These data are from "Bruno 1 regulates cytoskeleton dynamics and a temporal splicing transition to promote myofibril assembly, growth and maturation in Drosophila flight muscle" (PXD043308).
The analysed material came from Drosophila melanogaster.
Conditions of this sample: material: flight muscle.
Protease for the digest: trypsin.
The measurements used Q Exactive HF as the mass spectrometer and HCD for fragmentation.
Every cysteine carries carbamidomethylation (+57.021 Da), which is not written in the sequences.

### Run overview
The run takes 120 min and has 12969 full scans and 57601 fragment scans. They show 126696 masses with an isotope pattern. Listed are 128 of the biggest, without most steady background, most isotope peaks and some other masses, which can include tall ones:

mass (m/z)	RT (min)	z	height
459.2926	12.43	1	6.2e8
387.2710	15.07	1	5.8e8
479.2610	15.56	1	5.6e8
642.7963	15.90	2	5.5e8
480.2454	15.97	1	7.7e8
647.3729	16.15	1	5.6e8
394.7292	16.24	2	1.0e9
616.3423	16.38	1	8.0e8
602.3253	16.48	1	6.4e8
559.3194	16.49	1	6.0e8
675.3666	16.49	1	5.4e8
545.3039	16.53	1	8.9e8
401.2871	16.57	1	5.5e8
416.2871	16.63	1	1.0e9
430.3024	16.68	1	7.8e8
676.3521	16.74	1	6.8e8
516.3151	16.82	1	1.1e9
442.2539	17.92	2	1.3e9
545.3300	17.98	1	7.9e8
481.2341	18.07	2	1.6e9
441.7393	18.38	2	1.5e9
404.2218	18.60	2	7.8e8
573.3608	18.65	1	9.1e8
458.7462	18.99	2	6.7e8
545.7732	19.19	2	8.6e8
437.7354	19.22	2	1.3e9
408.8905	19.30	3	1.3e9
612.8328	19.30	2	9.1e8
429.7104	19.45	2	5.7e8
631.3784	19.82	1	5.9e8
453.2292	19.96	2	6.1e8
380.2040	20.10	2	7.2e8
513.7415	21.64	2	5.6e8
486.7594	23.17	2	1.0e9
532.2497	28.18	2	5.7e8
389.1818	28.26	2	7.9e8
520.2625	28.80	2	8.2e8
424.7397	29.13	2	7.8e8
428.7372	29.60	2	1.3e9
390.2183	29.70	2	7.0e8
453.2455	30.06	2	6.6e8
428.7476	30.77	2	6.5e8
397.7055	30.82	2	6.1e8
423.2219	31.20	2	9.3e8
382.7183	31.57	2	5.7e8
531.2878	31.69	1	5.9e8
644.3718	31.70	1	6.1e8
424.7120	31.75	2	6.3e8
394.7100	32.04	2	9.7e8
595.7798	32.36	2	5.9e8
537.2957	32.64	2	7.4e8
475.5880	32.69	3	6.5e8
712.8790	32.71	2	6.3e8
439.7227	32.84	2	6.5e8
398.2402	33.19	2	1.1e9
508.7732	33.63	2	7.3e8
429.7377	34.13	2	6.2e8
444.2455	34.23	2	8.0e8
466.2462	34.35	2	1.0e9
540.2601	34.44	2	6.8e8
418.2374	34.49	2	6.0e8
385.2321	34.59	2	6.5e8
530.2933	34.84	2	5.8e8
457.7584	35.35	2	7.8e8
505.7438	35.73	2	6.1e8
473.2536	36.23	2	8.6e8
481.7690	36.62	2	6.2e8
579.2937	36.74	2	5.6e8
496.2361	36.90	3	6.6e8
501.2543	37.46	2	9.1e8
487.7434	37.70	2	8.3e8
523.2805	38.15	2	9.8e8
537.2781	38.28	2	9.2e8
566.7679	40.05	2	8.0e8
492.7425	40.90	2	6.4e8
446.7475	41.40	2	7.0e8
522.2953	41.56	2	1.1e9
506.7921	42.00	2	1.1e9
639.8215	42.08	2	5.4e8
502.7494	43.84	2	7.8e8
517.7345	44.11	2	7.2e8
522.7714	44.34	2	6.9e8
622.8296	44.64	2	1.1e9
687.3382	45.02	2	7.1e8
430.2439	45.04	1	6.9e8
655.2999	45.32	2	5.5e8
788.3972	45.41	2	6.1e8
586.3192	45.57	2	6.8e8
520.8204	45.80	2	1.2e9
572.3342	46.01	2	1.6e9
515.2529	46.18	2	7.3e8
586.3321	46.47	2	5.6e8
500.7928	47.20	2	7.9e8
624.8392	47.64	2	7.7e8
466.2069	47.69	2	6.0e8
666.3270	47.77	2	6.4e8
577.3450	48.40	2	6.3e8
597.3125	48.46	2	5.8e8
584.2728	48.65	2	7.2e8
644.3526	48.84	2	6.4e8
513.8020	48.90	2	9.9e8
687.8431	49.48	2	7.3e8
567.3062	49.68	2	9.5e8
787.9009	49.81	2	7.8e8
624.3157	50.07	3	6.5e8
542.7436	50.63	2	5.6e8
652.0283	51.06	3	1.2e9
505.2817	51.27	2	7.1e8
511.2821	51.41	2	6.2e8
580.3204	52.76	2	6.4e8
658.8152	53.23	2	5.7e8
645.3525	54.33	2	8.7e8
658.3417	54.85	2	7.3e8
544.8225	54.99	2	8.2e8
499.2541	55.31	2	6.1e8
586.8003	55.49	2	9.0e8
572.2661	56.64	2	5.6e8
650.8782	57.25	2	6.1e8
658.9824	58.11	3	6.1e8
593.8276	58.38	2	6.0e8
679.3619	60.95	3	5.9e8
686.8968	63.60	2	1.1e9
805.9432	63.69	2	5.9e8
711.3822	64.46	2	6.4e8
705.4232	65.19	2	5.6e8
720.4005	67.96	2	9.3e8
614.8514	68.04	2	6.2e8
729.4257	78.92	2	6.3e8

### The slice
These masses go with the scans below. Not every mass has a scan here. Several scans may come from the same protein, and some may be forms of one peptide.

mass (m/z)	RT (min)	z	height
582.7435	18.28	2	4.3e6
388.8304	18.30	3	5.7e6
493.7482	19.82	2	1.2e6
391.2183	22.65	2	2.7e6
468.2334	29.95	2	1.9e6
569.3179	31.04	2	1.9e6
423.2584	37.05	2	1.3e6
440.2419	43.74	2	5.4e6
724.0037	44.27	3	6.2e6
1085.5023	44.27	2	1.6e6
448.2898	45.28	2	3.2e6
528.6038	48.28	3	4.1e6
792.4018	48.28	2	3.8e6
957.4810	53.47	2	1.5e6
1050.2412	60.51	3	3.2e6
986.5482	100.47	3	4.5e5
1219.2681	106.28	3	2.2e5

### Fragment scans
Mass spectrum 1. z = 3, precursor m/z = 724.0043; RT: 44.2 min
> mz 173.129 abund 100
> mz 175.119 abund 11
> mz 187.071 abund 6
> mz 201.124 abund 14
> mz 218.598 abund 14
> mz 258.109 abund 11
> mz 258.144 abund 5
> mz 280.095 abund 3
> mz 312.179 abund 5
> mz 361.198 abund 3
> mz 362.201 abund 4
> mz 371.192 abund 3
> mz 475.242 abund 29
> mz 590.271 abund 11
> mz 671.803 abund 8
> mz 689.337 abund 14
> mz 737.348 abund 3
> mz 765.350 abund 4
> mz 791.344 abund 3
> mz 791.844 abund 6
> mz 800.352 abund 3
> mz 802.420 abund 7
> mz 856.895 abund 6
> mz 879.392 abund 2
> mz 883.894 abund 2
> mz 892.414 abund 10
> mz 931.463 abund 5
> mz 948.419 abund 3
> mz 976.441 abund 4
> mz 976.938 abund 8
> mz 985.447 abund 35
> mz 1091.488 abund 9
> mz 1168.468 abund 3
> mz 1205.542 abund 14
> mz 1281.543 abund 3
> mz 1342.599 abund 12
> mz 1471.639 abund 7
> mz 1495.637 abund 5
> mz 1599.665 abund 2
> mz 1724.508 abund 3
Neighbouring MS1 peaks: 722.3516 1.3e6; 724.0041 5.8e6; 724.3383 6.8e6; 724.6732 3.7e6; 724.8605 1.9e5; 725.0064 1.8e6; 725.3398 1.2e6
Candidate sequences:
- TVGEALQEHNCEIVDYHR	confident
Source protein: Elongation factor Ts, mitochondrial (mEFTs, Q9VJC7)
Fragment ions: 175.119 y1, 312.179 y2, 475.242 y3, 590.271 y4, 689.337 y5, 802.420 y6, 931.463 y7, 1091.488 y8, 1205.542 y9, 1342.599 y10, 671.803 y10(2+), 1471.639 y11, 800.352 y12(2+), 856.895 y13(2+), 892.414 y14(2+), 985.447 y16(2+), 201.124 b2, 258.144 b3, 791.344 y12-H2O(2+), 791.844 y12-NH3(2+), 883.894 y14-NH3(2+), 948.419 y15-NH3(2+), 976.441 y16-H2O(2+), 976.938 y16-NH3(2+), 173.129 a2, 187.071 internal-GE, 258.109 internal-QE, 371.192 internal-LQE

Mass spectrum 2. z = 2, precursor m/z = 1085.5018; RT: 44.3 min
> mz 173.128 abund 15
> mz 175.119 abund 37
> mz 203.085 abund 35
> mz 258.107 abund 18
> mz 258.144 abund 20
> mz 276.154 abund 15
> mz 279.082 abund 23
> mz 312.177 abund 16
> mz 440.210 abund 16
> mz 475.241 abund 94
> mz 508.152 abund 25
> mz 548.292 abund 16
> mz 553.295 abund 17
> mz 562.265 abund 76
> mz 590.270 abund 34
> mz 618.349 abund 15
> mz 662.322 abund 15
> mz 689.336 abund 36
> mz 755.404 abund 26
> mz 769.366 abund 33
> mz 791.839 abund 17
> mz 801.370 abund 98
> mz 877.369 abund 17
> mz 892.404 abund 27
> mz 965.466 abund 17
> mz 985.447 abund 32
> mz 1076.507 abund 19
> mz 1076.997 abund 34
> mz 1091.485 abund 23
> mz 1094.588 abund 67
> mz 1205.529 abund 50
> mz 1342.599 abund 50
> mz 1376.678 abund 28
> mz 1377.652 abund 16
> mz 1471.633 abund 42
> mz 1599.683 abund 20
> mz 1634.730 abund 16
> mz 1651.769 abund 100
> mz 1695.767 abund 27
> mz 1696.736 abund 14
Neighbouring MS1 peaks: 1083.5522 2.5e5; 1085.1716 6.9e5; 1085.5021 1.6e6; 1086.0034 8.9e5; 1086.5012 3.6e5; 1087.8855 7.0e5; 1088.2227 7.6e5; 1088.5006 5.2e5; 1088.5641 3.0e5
The same neutral mass as scan 1, at another charge and at about the same time. The peaks in common include that scan's y4, y5, y8, y9, y10, y11, y14(2+) and y16(2+).
Candidate sequences:
- TVGEALQEHNCEIVDYHR	confident
Source protein: Elongation factor Ts, mitochondrial (mEFTs, Q9VJC7)
Fragment ions: 175.119 y1, 312.177 y2, 475.241 y3, 590.270 y4, 689.336 y5, 1091.485 y8, 1205.529 y9, 1342.599 y10, 1471.633 y11, 1599.683 y12, 892.404 y14(2+), 985.447 y16(2+), 258.144 b3, 965.466 b9, 1695.767 b15, 791.839 y12-NH3(2+), 440.210 b5-H2O, 553.295 b6-H2O, 173.128 a2, 1076.507 p-H2O(2+), 1076.997 p-NH3(2+), 258.107 internal-QE

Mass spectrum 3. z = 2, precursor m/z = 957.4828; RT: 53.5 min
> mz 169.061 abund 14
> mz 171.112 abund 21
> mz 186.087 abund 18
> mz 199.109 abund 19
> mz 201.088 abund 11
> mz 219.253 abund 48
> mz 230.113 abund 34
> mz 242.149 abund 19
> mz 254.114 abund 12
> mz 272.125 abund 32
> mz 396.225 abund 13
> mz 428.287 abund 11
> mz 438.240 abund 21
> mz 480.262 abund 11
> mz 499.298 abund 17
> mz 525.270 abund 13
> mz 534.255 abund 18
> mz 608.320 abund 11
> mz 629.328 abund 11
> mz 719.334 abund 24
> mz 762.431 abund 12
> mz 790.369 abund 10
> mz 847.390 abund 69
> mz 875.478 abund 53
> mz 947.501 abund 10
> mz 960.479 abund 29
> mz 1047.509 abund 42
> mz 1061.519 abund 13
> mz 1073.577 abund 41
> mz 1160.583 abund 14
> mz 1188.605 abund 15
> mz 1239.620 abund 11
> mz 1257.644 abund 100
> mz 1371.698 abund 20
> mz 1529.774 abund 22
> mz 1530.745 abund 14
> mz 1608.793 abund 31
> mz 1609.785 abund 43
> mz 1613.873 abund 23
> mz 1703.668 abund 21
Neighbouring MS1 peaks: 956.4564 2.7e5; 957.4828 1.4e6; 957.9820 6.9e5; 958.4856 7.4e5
Candidate sequences:
- EAALGTNPLSLGANATNGDK	confident
Source protein: FI03684p (CG10512-RA, B5RIN9)
Fragment ions: 534.255 y5, 719.334 y7, 790.369 y8, 847.390 y9, 960.479 y10, 1047.509 y11, 1160.583 y12, 1257.644 y13, 629.328 y13(2+), 1371.698 y14, 1529.774 y16, 201.088 b2, 272.125 b3, 1239.620 y13-H2O, 254.114 b3-H2O, 525.270 b6-H2O, 171.112 internal-LG, 186.087 internal-AN, 242.149 internal-ALG

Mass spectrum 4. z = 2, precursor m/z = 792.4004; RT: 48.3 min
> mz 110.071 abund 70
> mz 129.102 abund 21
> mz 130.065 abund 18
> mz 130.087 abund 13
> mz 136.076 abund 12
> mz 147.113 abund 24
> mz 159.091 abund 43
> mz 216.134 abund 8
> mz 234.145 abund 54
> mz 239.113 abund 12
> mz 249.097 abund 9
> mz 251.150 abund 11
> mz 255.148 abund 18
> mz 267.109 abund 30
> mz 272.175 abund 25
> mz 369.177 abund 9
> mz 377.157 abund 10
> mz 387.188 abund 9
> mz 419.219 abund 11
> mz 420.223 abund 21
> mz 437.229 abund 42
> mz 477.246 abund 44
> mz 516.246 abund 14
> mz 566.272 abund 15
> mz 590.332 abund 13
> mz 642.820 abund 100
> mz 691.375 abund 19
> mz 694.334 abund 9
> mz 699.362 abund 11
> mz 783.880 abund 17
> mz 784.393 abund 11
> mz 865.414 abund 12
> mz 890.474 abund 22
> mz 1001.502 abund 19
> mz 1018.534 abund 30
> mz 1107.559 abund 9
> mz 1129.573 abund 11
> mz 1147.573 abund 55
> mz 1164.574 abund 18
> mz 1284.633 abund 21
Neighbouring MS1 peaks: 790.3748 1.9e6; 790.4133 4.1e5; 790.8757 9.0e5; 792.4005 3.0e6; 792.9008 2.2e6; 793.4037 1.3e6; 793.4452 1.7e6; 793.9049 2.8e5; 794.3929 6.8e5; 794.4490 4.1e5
Candidate sequences:
- WLHEQAQTLGWSK	confident
Source protein: Elongation factor Ts, mitochondrial (mEFTs, Q9VJC7)
Fragment ions: 147.113 y1, 234.145 y2, 420.223 y3, 477.246 y4, 590.332 y5, 691.375 y6, 890.474 y8, 1018.534 y9, 1147.573 y10, 1284.633 y11, 642.820 y11(2+), 699.362 y12(2+), 437.229 b3, 566.272 b4, 694.334 b5, 1107.559 b9, 1164.574 b10, 129.102 y1-H2O, 130.087 y1-NH3, 216.134 y2-H2O, 1001.502 y9-NH3, 1129.573 y10-H2O, 419.219 b3-H2O, 272.175 a2, 239.113 internal-HE-CO, 249.097 internal-HE-H2O, 251.150 internal-LH, 267.109 internal-HE, 110.071 H immonium, 159.091 W immonium

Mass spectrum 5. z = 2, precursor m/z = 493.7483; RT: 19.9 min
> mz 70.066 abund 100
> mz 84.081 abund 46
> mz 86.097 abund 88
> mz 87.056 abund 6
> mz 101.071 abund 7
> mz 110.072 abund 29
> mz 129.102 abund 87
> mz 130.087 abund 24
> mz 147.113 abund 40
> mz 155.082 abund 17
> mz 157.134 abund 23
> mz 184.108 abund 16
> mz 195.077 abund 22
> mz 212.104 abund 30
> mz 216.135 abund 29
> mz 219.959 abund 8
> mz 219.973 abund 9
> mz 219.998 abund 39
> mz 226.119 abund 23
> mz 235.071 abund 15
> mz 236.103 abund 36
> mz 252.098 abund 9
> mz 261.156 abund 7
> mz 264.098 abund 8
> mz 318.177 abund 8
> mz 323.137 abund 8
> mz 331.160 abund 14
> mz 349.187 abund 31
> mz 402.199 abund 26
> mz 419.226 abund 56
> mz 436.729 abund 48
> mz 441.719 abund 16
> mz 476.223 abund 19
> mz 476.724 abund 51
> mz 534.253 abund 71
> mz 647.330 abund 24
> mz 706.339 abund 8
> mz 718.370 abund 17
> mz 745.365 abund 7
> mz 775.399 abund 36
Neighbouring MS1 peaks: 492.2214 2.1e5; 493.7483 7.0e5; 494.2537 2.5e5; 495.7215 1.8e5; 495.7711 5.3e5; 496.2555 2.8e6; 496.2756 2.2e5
Candidate sequences:
- NPGAIDTGNK	confident
Source protein: LD30822p (Dmel\CG6293, Q9VH02)
Fragment ions: 147.113 y1, 261.156 y2, 318.177 y3, 419.226 y4, 534.253 y5, 647.330 y6, 718.370 y7, 775.399 y8, 436.729 y9(2+), 212.104 b2, 129.102 y1-H2O, 130.087 y1-NH3, 402.199 y4-NH3, 195.077 b2-NH3, 252.098 b3-NH3, 323.137 b4-NH3, 87.056 a1, 184.108 a2, 155.082 internal-PG, 226.119 internal-PGA, 70.066 P immonium, 84.081 K-NH3 immonium, 86.097 L/I immonium

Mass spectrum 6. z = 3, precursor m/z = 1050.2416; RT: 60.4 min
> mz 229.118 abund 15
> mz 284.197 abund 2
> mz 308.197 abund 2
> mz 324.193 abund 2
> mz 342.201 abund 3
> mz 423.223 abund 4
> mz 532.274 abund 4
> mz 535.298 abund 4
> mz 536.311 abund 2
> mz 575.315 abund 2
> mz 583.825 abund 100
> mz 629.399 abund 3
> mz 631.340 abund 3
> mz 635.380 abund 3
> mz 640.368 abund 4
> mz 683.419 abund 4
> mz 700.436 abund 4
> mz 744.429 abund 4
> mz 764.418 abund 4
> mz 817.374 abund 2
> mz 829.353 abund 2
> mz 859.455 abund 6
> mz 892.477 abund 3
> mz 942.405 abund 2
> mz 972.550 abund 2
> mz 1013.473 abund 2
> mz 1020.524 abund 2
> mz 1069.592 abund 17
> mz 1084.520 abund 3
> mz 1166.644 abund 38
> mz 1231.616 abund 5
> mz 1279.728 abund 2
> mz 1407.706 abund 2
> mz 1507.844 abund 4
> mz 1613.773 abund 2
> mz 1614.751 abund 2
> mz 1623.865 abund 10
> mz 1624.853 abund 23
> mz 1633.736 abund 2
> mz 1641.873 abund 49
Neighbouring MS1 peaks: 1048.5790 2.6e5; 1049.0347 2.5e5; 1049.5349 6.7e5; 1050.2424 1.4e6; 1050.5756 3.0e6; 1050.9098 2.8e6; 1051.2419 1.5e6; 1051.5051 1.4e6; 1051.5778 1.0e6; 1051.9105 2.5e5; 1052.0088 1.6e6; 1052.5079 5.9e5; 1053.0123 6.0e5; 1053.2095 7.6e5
Candidate sequences: no reliable match

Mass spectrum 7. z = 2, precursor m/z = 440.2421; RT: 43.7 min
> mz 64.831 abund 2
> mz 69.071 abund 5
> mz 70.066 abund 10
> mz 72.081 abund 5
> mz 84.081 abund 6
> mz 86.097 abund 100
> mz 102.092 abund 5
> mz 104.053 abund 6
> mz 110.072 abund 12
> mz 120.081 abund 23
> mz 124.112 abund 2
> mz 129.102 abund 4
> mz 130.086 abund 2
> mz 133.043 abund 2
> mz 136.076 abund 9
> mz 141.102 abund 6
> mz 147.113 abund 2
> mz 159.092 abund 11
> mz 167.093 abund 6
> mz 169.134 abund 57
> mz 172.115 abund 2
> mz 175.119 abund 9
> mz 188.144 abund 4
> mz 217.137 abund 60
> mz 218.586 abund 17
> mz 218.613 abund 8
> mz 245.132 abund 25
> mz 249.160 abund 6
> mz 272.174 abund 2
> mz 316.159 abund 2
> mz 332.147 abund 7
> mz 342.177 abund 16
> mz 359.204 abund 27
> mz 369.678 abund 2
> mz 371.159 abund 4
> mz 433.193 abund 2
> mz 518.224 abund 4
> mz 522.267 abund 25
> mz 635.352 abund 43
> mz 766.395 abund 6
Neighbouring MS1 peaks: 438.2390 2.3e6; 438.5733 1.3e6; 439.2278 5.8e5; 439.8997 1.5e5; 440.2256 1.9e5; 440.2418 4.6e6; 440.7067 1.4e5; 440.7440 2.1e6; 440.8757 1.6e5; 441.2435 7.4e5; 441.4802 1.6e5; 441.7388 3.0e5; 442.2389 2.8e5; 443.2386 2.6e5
Candidate sequences:
- IMLYPSR	confident
Source protein: Large ribosomal subunit protein eL33 (RpL35A, Q9VNB9)
Fragment ions: 175.119 y1, 359.204 y3, 522.267 y4, 635.352 y5, 766.395 y6, 245.132 b2, 342.177 y3-NH3, 217.137 a2, 70.066 P immonium, 86.097 L/I immonium, 104.053 M immonium, 136.076 Y immonium

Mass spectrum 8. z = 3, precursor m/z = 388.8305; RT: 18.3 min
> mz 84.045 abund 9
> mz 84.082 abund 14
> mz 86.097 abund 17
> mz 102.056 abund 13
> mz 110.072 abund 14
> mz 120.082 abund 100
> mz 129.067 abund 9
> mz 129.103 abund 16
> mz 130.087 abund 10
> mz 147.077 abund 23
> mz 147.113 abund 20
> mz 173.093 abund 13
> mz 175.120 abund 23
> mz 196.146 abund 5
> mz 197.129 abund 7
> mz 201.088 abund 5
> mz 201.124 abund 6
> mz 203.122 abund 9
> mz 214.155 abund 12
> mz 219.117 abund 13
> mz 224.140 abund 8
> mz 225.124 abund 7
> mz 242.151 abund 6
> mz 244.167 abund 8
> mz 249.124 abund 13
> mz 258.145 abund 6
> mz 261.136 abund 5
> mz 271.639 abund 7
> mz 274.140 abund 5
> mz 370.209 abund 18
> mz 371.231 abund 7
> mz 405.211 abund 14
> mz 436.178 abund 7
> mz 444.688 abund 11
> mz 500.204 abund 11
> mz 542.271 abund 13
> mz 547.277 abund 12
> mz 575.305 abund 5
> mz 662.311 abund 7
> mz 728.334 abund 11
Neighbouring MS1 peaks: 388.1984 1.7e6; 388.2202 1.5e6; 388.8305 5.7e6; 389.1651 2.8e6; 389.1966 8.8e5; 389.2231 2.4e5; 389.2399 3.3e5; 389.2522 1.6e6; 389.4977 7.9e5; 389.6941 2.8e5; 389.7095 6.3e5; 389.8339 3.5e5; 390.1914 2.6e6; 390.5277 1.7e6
Candidate sequences:
- FECGEHTER	confident
Source protein: Elongation factor Ts, mitochondrial (mEFTs, Q9VJC7)
Fragment ions: 175.120 y1, 405.211 y3, 542.271 y4, 271.639 y4(2+), 728.334 y6, 444.688 y7(2+), 436.178 y7-NH3(2+), 500.204 y8-H2O(2+), 249.124 a2, 84.045 E-H2O immonium, 102.056 E immonium, 110.072 H immonium, 120.082 F immonium

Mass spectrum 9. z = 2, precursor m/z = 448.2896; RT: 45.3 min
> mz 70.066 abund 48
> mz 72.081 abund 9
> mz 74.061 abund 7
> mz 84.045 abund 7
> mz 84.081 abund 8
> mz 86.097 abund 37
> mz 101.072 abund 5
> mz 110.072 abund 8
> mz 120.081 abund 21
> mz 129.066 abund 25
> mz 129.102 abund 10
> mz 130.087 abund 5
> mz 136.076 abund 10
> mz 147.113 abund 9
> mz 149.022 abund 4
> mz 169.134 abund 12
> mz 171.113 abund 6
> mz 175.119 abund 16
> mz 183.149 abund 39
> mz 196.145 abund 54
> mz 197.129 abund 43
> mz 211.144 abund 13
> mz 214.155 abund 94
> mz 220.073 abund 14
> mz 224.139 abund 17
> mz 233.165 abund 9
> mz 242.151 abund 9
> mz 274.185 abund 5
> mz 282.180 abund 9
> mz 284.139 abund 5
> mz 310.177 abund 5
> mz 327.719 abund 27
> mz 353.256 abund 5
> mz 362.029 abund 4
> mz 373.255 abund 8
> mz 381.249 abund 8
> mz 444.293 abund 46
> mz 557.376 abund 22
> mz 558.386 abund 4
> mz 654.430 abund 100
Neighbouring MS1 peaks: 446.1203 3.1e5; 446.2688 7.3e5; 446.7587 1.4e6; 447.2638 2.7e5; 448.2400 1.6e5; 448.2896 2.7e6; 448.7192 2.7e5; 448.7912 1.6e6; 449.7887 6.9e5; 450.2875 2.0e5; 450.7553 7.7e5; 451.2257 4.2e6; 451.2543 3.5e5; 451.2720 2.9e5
Candidate sequences:
- QIPIAVVR	confident
Source protein: Luciferin 4-monooxygenase (pdgy, Q9VXZ8)
Fragment ions: 175.119 y1, 274.185 y2, 373.255 y3, 444.293 y4, 557.376 y5, 654.430 y6, 327.719 y6(2+), 242.151 b2, 224.139 b2-H2O, 101.072 a1, 214.155 a2, 171.113 internal-AV, 183.149 internal-IP-CO, 211.144 internal-IP, 282.180 internal-PIA, 381.249 internal-PIAV, 70.066 P immonium, 72.081 V immonium, 84.045 Q-NH3 immonium, 86.097 L/I immonium

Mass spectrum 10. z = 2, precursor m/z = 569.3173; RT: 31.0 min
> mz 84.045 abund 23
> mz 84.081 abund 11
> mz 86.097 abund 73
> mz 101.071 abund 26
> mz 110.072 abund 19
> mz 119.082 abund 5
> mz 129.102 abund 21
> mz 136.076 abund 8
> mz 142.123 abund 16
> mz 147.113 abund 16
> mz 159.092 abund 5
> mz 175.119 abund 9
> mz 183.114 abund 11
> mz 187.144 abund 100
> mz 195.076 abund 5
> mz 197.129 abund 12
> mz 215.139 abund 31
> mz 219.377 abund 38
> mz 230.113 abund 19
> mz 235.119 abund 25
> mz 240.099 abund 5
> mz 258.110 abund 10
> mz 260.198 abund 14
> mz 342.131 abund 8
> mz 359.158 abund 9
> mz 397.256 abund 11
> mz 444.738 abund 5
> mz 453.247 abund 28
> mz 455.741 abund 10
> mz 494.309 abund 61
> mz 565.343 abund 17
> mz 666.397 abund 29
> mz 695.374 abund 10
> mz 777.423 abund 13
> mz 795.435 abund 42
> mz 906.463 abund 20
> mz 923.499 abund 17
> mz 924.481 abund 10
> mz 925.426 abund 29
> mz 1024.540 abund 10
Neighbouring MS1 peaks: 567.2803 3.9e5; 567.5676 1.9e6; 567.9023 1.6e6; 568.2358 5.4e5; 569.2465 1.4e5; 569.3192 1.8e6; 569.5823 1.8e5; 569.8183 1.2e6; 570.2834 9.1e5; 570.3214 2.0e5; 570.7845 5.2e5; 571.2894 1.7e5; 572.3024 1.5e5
Candidate sequences:
- LTQETAPHLK	confident
Source protein: Luciferin 4-monooxygenase (pdgy, Q9VXZ8)
Fragment ions: 147.113 y1, 260.198 y2, 397.256 y3, 494.309 y4, 565.343 y5, 666.397 y6, 795.435 y7, 923.499 y8, 1024.540 y9, 215.139 b2, 129.102 y1-H2O, 777.423 y7-H2O, 906.463 y8-NH3, 453.247 y8-H2O(2+), 197.129 b2-H2O, 187.144 a2, 230.113 internal-TQ, 235.119 internal-PH, 240.099 internal-QE-H2O, 258.110 internal-QE, 359.158 internal-TQE, 84.045 E-H2O immonium, 84.081 K-NH3 immonium, 86.097 L/I immonium, 101.071 Q immonium, 110.072 H immonium

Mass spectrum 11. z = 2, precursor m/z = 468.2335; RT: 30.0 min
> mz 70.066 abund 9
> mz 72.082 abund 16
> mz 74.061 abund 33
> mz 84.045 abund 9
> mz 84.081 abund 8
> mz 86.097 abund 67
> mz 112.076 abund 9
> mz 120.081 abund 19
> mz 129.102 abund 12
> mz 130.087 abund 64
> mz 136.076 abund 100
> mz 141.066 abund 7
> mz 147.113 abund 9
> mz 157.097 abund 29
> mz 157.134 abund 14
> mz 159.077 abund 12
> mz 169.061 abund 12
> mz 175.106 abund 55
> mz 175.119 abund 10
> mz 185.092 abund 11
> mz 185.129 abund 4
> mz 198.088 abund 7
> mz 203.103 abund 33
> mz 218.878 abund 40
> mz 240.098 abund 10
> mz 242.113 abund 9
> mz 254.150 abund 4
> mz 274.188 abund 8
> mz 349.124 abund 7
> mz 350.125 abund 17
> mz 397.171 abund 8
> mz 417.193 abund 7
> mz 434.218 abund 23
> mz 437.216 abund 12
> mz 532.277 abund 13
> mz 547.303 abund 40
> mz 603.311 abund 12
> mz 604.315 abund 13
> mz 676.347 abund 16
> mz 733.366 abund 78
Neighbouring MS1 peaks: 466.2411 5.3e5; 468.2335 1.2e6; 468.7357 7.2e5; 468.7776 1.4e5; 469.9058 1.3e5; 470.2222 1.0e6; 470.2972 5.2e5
Candidate sequences:
- TTGELCVR	confident
Source protein: Luciferin 4-monooxygenase (pdgy, Q9VXZ8)
Fragment ions: 175.119 y1, 274.188 y2, 434.218 y3, 547.303 y4, 676.347 y5, 733.366 y6, 203.103 b2, 417.193 y3-NH3, 185.092 b2-H2O, 242.113 b3-H2O, 74.061 a1, 175.106 a2, 141.066 internal-TG-H2O, 159.077 internal-TG, 72.082 V immonium, 84.045 E-H2O immonium, 86.097 L/I immonium

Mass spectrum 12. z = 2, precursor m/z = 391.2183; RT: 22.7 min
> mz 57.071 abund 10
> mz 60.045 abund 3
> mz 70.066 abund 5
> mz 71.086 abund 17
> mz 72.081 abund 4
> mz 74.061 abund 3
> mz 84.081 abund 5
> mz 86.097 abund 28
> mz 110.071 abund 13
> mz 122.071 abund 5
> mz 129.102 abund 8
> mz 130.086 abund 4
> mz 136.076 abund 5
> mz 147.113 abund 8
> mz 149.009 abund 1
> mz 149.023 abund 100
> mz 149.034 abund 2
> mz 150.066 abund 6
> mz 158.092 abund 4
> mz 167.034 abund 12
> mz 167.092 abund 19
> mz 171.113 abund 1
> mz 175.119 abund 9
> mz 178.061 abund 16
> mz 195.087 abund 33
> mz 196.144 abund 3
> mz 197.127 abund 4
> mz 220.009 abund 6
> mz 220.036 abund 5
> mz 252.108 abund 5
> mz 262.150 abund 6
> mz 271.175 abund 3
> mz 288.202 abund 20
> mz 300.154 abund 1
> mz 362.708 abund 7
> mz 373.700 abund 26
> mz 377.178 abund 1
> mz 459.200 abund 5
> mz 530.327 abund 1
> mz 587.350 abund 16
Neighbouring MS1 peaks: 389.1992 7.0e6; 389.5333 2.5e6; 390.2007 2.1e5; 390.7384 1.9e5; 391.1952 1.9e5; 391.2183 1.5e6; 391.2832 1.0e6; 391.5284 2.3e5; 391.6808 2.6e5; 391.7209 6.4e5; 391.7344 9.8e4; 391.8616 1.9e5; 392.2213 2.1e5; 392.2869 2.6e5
Candidate sequences:
- GHGLEIR	confident
Source protein: LD30822p (Dmel\CG6293, Q9VH02)
Fragment ions: 175.119 y1, 288.202 y2, 530.327 y4, 587.350 y5, 362.708 y6(2+), 195.087 b2, 252.108 b3, 158.092 y1-NH3, 271.175 y2-NH3, 167.092 a2, 300.154 internal-GLE, 86.097 L/I immonium, 110.071 H immonium

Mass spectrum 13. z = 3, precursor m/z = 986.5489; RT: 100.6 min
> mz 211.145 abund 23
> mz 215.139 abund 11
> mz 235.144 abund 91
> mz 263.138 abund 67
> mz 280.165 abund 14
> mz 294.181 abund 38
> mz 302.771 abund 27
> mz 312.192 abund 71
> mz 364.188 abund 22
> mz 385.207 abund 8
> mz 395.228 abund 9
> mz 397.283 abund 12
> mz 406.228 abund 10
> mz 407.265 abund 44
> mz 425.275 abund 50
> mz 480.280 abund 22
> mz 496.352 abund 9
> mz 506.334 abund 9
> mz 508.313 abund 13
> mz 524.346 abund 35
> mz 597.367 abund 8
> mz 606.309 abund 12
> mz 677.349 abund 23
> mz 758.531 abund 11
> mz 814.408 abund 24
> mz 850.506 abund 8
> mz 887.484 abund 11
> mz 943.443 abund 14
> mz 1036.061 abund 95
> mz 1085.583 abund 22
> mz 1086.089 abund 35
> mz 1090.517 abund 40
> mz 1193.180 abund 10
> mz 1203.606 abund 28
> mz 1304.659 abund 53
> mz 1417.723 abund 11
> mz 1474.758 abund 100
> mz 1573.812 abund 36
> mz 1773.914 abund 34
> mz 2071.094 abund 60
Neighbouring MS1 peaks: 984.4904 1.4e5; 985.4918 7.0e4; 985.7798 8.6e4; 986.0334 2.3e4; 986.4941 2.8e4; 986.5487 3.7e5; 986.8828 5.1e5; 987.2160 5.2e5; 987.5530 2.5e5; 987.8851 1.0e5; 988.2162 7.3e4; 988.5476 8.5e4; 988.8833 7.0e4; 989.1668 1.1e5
Candidate sequences:
- YVTPLTIVPTVSLVGLTLFEHAAETASK	confident
Source protein: LD30822p (Dmel\CG6293, Q9VH02)
Fragment ions: 406.228 y4, 606.309 y6, 677.349 y7, 814.408 y8, 943.443 y9, 1090.517 y10, 1203.606 y11, 1304.659 y12, 1417.723 y13, 1474.758 y14, 1573.812 y15, 1773.914 y17, 887.484 y17(2+), 2071.094 y20, 1036.061 y20(2+), 1085.583 y21(2+), 263.138 b2, 364.188 b3, 235.144 a2, 211.145 internal-PL, 215.139 internal-LT, 294.181 internal-TPL-H2O, 312.192 internal-TPL, 385.207 internal-PTVS, 425.275 internal-PLTI, 524.346 internal-PLTIV, 1086.089 y21(2+)+i

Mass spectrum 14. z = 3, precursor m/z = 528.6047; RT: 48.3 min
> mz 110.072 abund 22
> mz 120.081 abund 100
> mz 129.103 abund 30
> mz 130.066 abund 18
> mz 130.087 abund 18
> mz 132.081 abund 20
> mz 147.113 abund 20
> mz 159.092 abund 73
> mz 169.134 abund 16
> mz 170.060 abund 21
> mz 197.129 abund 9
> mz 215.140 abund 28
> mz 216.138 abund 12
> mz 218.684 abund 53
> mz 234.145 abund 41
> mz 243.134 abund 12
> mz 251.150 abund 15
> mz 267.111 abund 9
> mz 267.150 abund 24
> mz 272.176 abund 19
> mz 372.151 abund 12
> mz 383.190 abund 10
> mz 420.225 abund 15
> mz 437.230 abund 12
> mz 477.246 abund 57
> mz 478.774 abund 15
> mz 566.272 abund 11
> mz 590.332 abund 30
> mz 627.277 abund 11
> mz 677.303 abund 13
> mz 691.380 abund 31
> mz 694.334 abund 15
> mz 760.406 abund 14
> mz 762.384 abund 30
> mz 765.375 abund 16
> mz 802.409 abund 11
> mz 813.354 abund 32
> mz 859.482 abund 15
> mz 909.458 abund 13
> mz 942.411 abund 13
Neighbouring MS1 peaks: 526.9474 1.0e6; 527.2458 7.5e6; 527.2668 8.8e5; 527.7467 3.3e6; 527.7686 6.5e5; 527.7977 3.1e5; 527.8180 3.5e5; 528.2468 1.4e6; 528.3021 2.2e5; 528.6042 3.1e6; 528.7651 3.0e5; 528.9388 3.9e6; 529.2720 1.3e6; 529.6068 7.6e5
Same neutral mass as scan 4, at another charge and at about the same time. Recurring here: scan 4's b4, b5, y1, y2, y3, y4, y5 and y6.
Candidate sequences:
- WLHEQAQTLGWSK	confident
Source protein: Elongation factor Ts, mitochondrial (mEFTs, Q9VJC7)
Fragment ions: 147.113 y1, 234.145 y2, 420.225 y3, 477.246 y4, 590.332 y5, 691.380 y6, 437.230 b3, 566.272 b4, 694.334 b5, 765.375 b6, 383.190 b6(2+), 129.103 y1-H2O, 130.087 y1-NH3, 216.138 y2-H2O, 802.409 y7-NH3, 677.303 b5-NH3, 272.176 a2, 197.129 internal-TL-H2O, 215.140 internal-TL, 251.150 internal-LH, 267.111 internal-HE, 110.072 H immonium, 159.092 W immonium

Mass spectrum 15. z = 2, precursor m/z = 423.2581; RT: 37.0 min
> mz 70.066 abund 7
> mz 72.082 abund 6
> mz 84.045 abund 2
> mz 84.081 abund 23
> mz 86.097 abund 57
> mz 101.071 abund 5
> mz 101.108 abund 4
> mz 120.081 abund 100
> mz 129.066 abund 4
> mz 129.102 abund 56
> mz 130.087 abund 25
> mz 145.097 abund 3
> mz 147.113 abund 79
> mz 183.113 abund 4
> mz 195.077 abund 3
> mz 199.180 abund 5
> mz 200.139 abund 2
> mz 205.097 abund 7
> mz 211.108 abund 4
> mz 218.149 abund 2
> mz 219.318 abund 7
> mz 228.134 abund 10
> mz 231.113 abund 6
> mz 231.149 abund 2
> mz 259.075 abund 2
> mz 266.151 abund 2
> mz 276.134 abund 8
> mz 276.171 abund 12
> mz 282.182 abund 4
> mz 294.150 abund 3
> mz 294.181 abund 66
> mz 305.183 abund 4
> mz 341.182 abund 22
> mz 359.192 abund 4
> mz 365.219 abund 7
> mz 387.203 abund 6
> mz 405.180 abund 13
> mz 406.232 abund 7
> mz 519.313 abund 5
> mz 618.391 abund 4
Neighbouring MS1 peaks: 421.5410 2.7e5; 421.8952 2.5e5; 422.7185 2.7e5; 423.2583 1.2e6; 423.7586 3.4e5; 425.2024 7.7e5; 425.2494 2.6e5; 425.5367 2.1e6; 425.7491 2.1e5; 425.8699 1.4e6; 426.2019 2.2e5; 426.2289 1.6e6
Candidate sequences:
- LNVLTSAK	confident
Source protein: LD30822p (Dmel\CG6293, Q9VH02)
Fragment ions: 147.113 y1, 218.149 y2, 305.183 y3, 406.232 y4, 519.313 y5, 618.391 y6, 228.134 b2, 129.102 y1-H2O, 130.087 y1-NH3, 211.108 b2-NH3, 200.139 a2, 72.082 V immonium, 84.081 K-NH3 immonium, 86.097 L/I immonium, 101.108 K immonium

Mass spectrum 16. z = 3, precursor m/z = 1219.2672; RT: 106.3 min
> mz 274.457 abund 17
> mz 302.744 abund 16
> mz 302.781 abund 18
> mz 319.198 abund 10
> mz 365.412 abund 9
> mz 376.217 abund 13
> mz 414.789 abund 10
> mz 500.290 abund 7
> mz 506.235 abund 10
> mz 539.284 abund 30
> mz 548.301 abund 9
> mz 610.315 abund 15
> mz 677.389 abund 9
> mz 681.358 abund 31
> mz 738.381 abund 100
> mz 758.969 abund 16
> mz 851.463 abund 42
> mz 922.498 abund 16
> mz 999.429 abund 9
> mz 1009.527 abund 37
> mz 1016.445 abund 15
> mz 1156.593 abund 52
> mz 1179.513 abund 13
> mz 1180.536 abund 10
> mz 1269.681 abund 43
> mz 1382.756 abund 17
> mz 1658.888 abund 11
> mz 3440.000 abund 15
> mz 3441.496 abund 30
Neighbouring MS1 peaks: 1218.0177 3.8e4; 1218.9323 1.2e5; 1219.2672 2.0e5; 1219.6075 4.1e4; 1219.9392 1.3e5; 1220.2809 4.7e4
Candidate sequences:
- SSEVSSDNPIYGPFFGVMGAASAIIFSALGAAYGTAK isolated at M+2	fairly confident
Source protein: V-type proton ATPase 16 kDa proteolipid subunit c (Vha16-1, P23380)
Fragment ions: 319.198 y3, 376.217 y4, 539.284 y5, 610.315 y6, 681.358 y7, 738.381 y8, 851.463 y9, 922.498 y10, 1009.527 y11, 1156.593 y12, 1269.681 y13, 1382.756 y14, 1016.445 b10, 1179.513 b11, 999.429 b10-NH3

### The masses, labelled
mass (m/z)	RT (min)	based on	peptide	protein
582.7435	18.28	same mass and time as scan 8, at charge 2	FECGEHTER	mEFTs
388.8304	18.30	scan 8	FECGEHTER	mEFTs
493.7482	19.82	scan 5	NPGAIDTGNK	LD30822p (Q9VH02)
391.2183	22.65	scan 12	GHGLEIR	LD30822p (Q9VH02)
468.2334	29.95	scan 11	TTGELCVR	pdgy
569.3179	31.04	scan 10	LTQETAPHLK	pdgy
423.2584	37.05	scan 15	LNVLTSAK	LD30822p (Q9VH02)
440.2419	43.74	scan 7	IMLYPSR	RpL35A
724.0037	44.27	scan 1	TVGEALQEHNCEIVDYHR	mEFTs
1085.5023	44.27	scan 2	TVGEALQEHNCEIVDYHR	mEFTs
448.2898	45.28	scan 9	QIPIAVVR	pdgy
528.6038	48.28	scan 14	WLHEQAQTLGWSK	mEFTs
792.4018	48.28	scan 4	WLHEQAQTLGWSK	mEFTs
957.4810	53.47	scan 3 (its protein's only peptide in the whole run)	EAALGTNPLSLGANATNGDK	FI03684p (B5RIN9) (rests on one peptide)
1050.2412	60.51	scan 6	unassigned	-
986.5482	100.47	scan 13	YVTPLTIVPTVSLVGLTLFEHAAETASK	LD30822p (Q9VH02)
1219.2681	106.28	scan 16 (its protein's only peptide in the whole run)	SSEVSSDNPIYGPFFGVMGAASAIIFSALGAAYGTAK isolated at M+2	Vha16-1 (rests on one peptide)

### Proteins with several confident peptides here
- Scans 1, 2, 4, 8 and 14: 3 peptides of Elongation factor Ts, mitochondrial (mEFTs, Q9VJC7). These scans cover residues 63-75 and 278-304 of its 318 residues.
- Scans 5, 12, 13 and 15: 4 peptides of LD30822p (Dmel\CG6293, Q9VH02). These scans cover residues 184-211, 243-249, 291-298 and 475-484 of its 573 residues.
- Scans 9, 10 and 11: 3 peptides of Luciferin 4-monooxygenase (pdgy, Q9VXZ8). These scans cover residues 199-206, 355-364 and 442-449 of its 597 residues.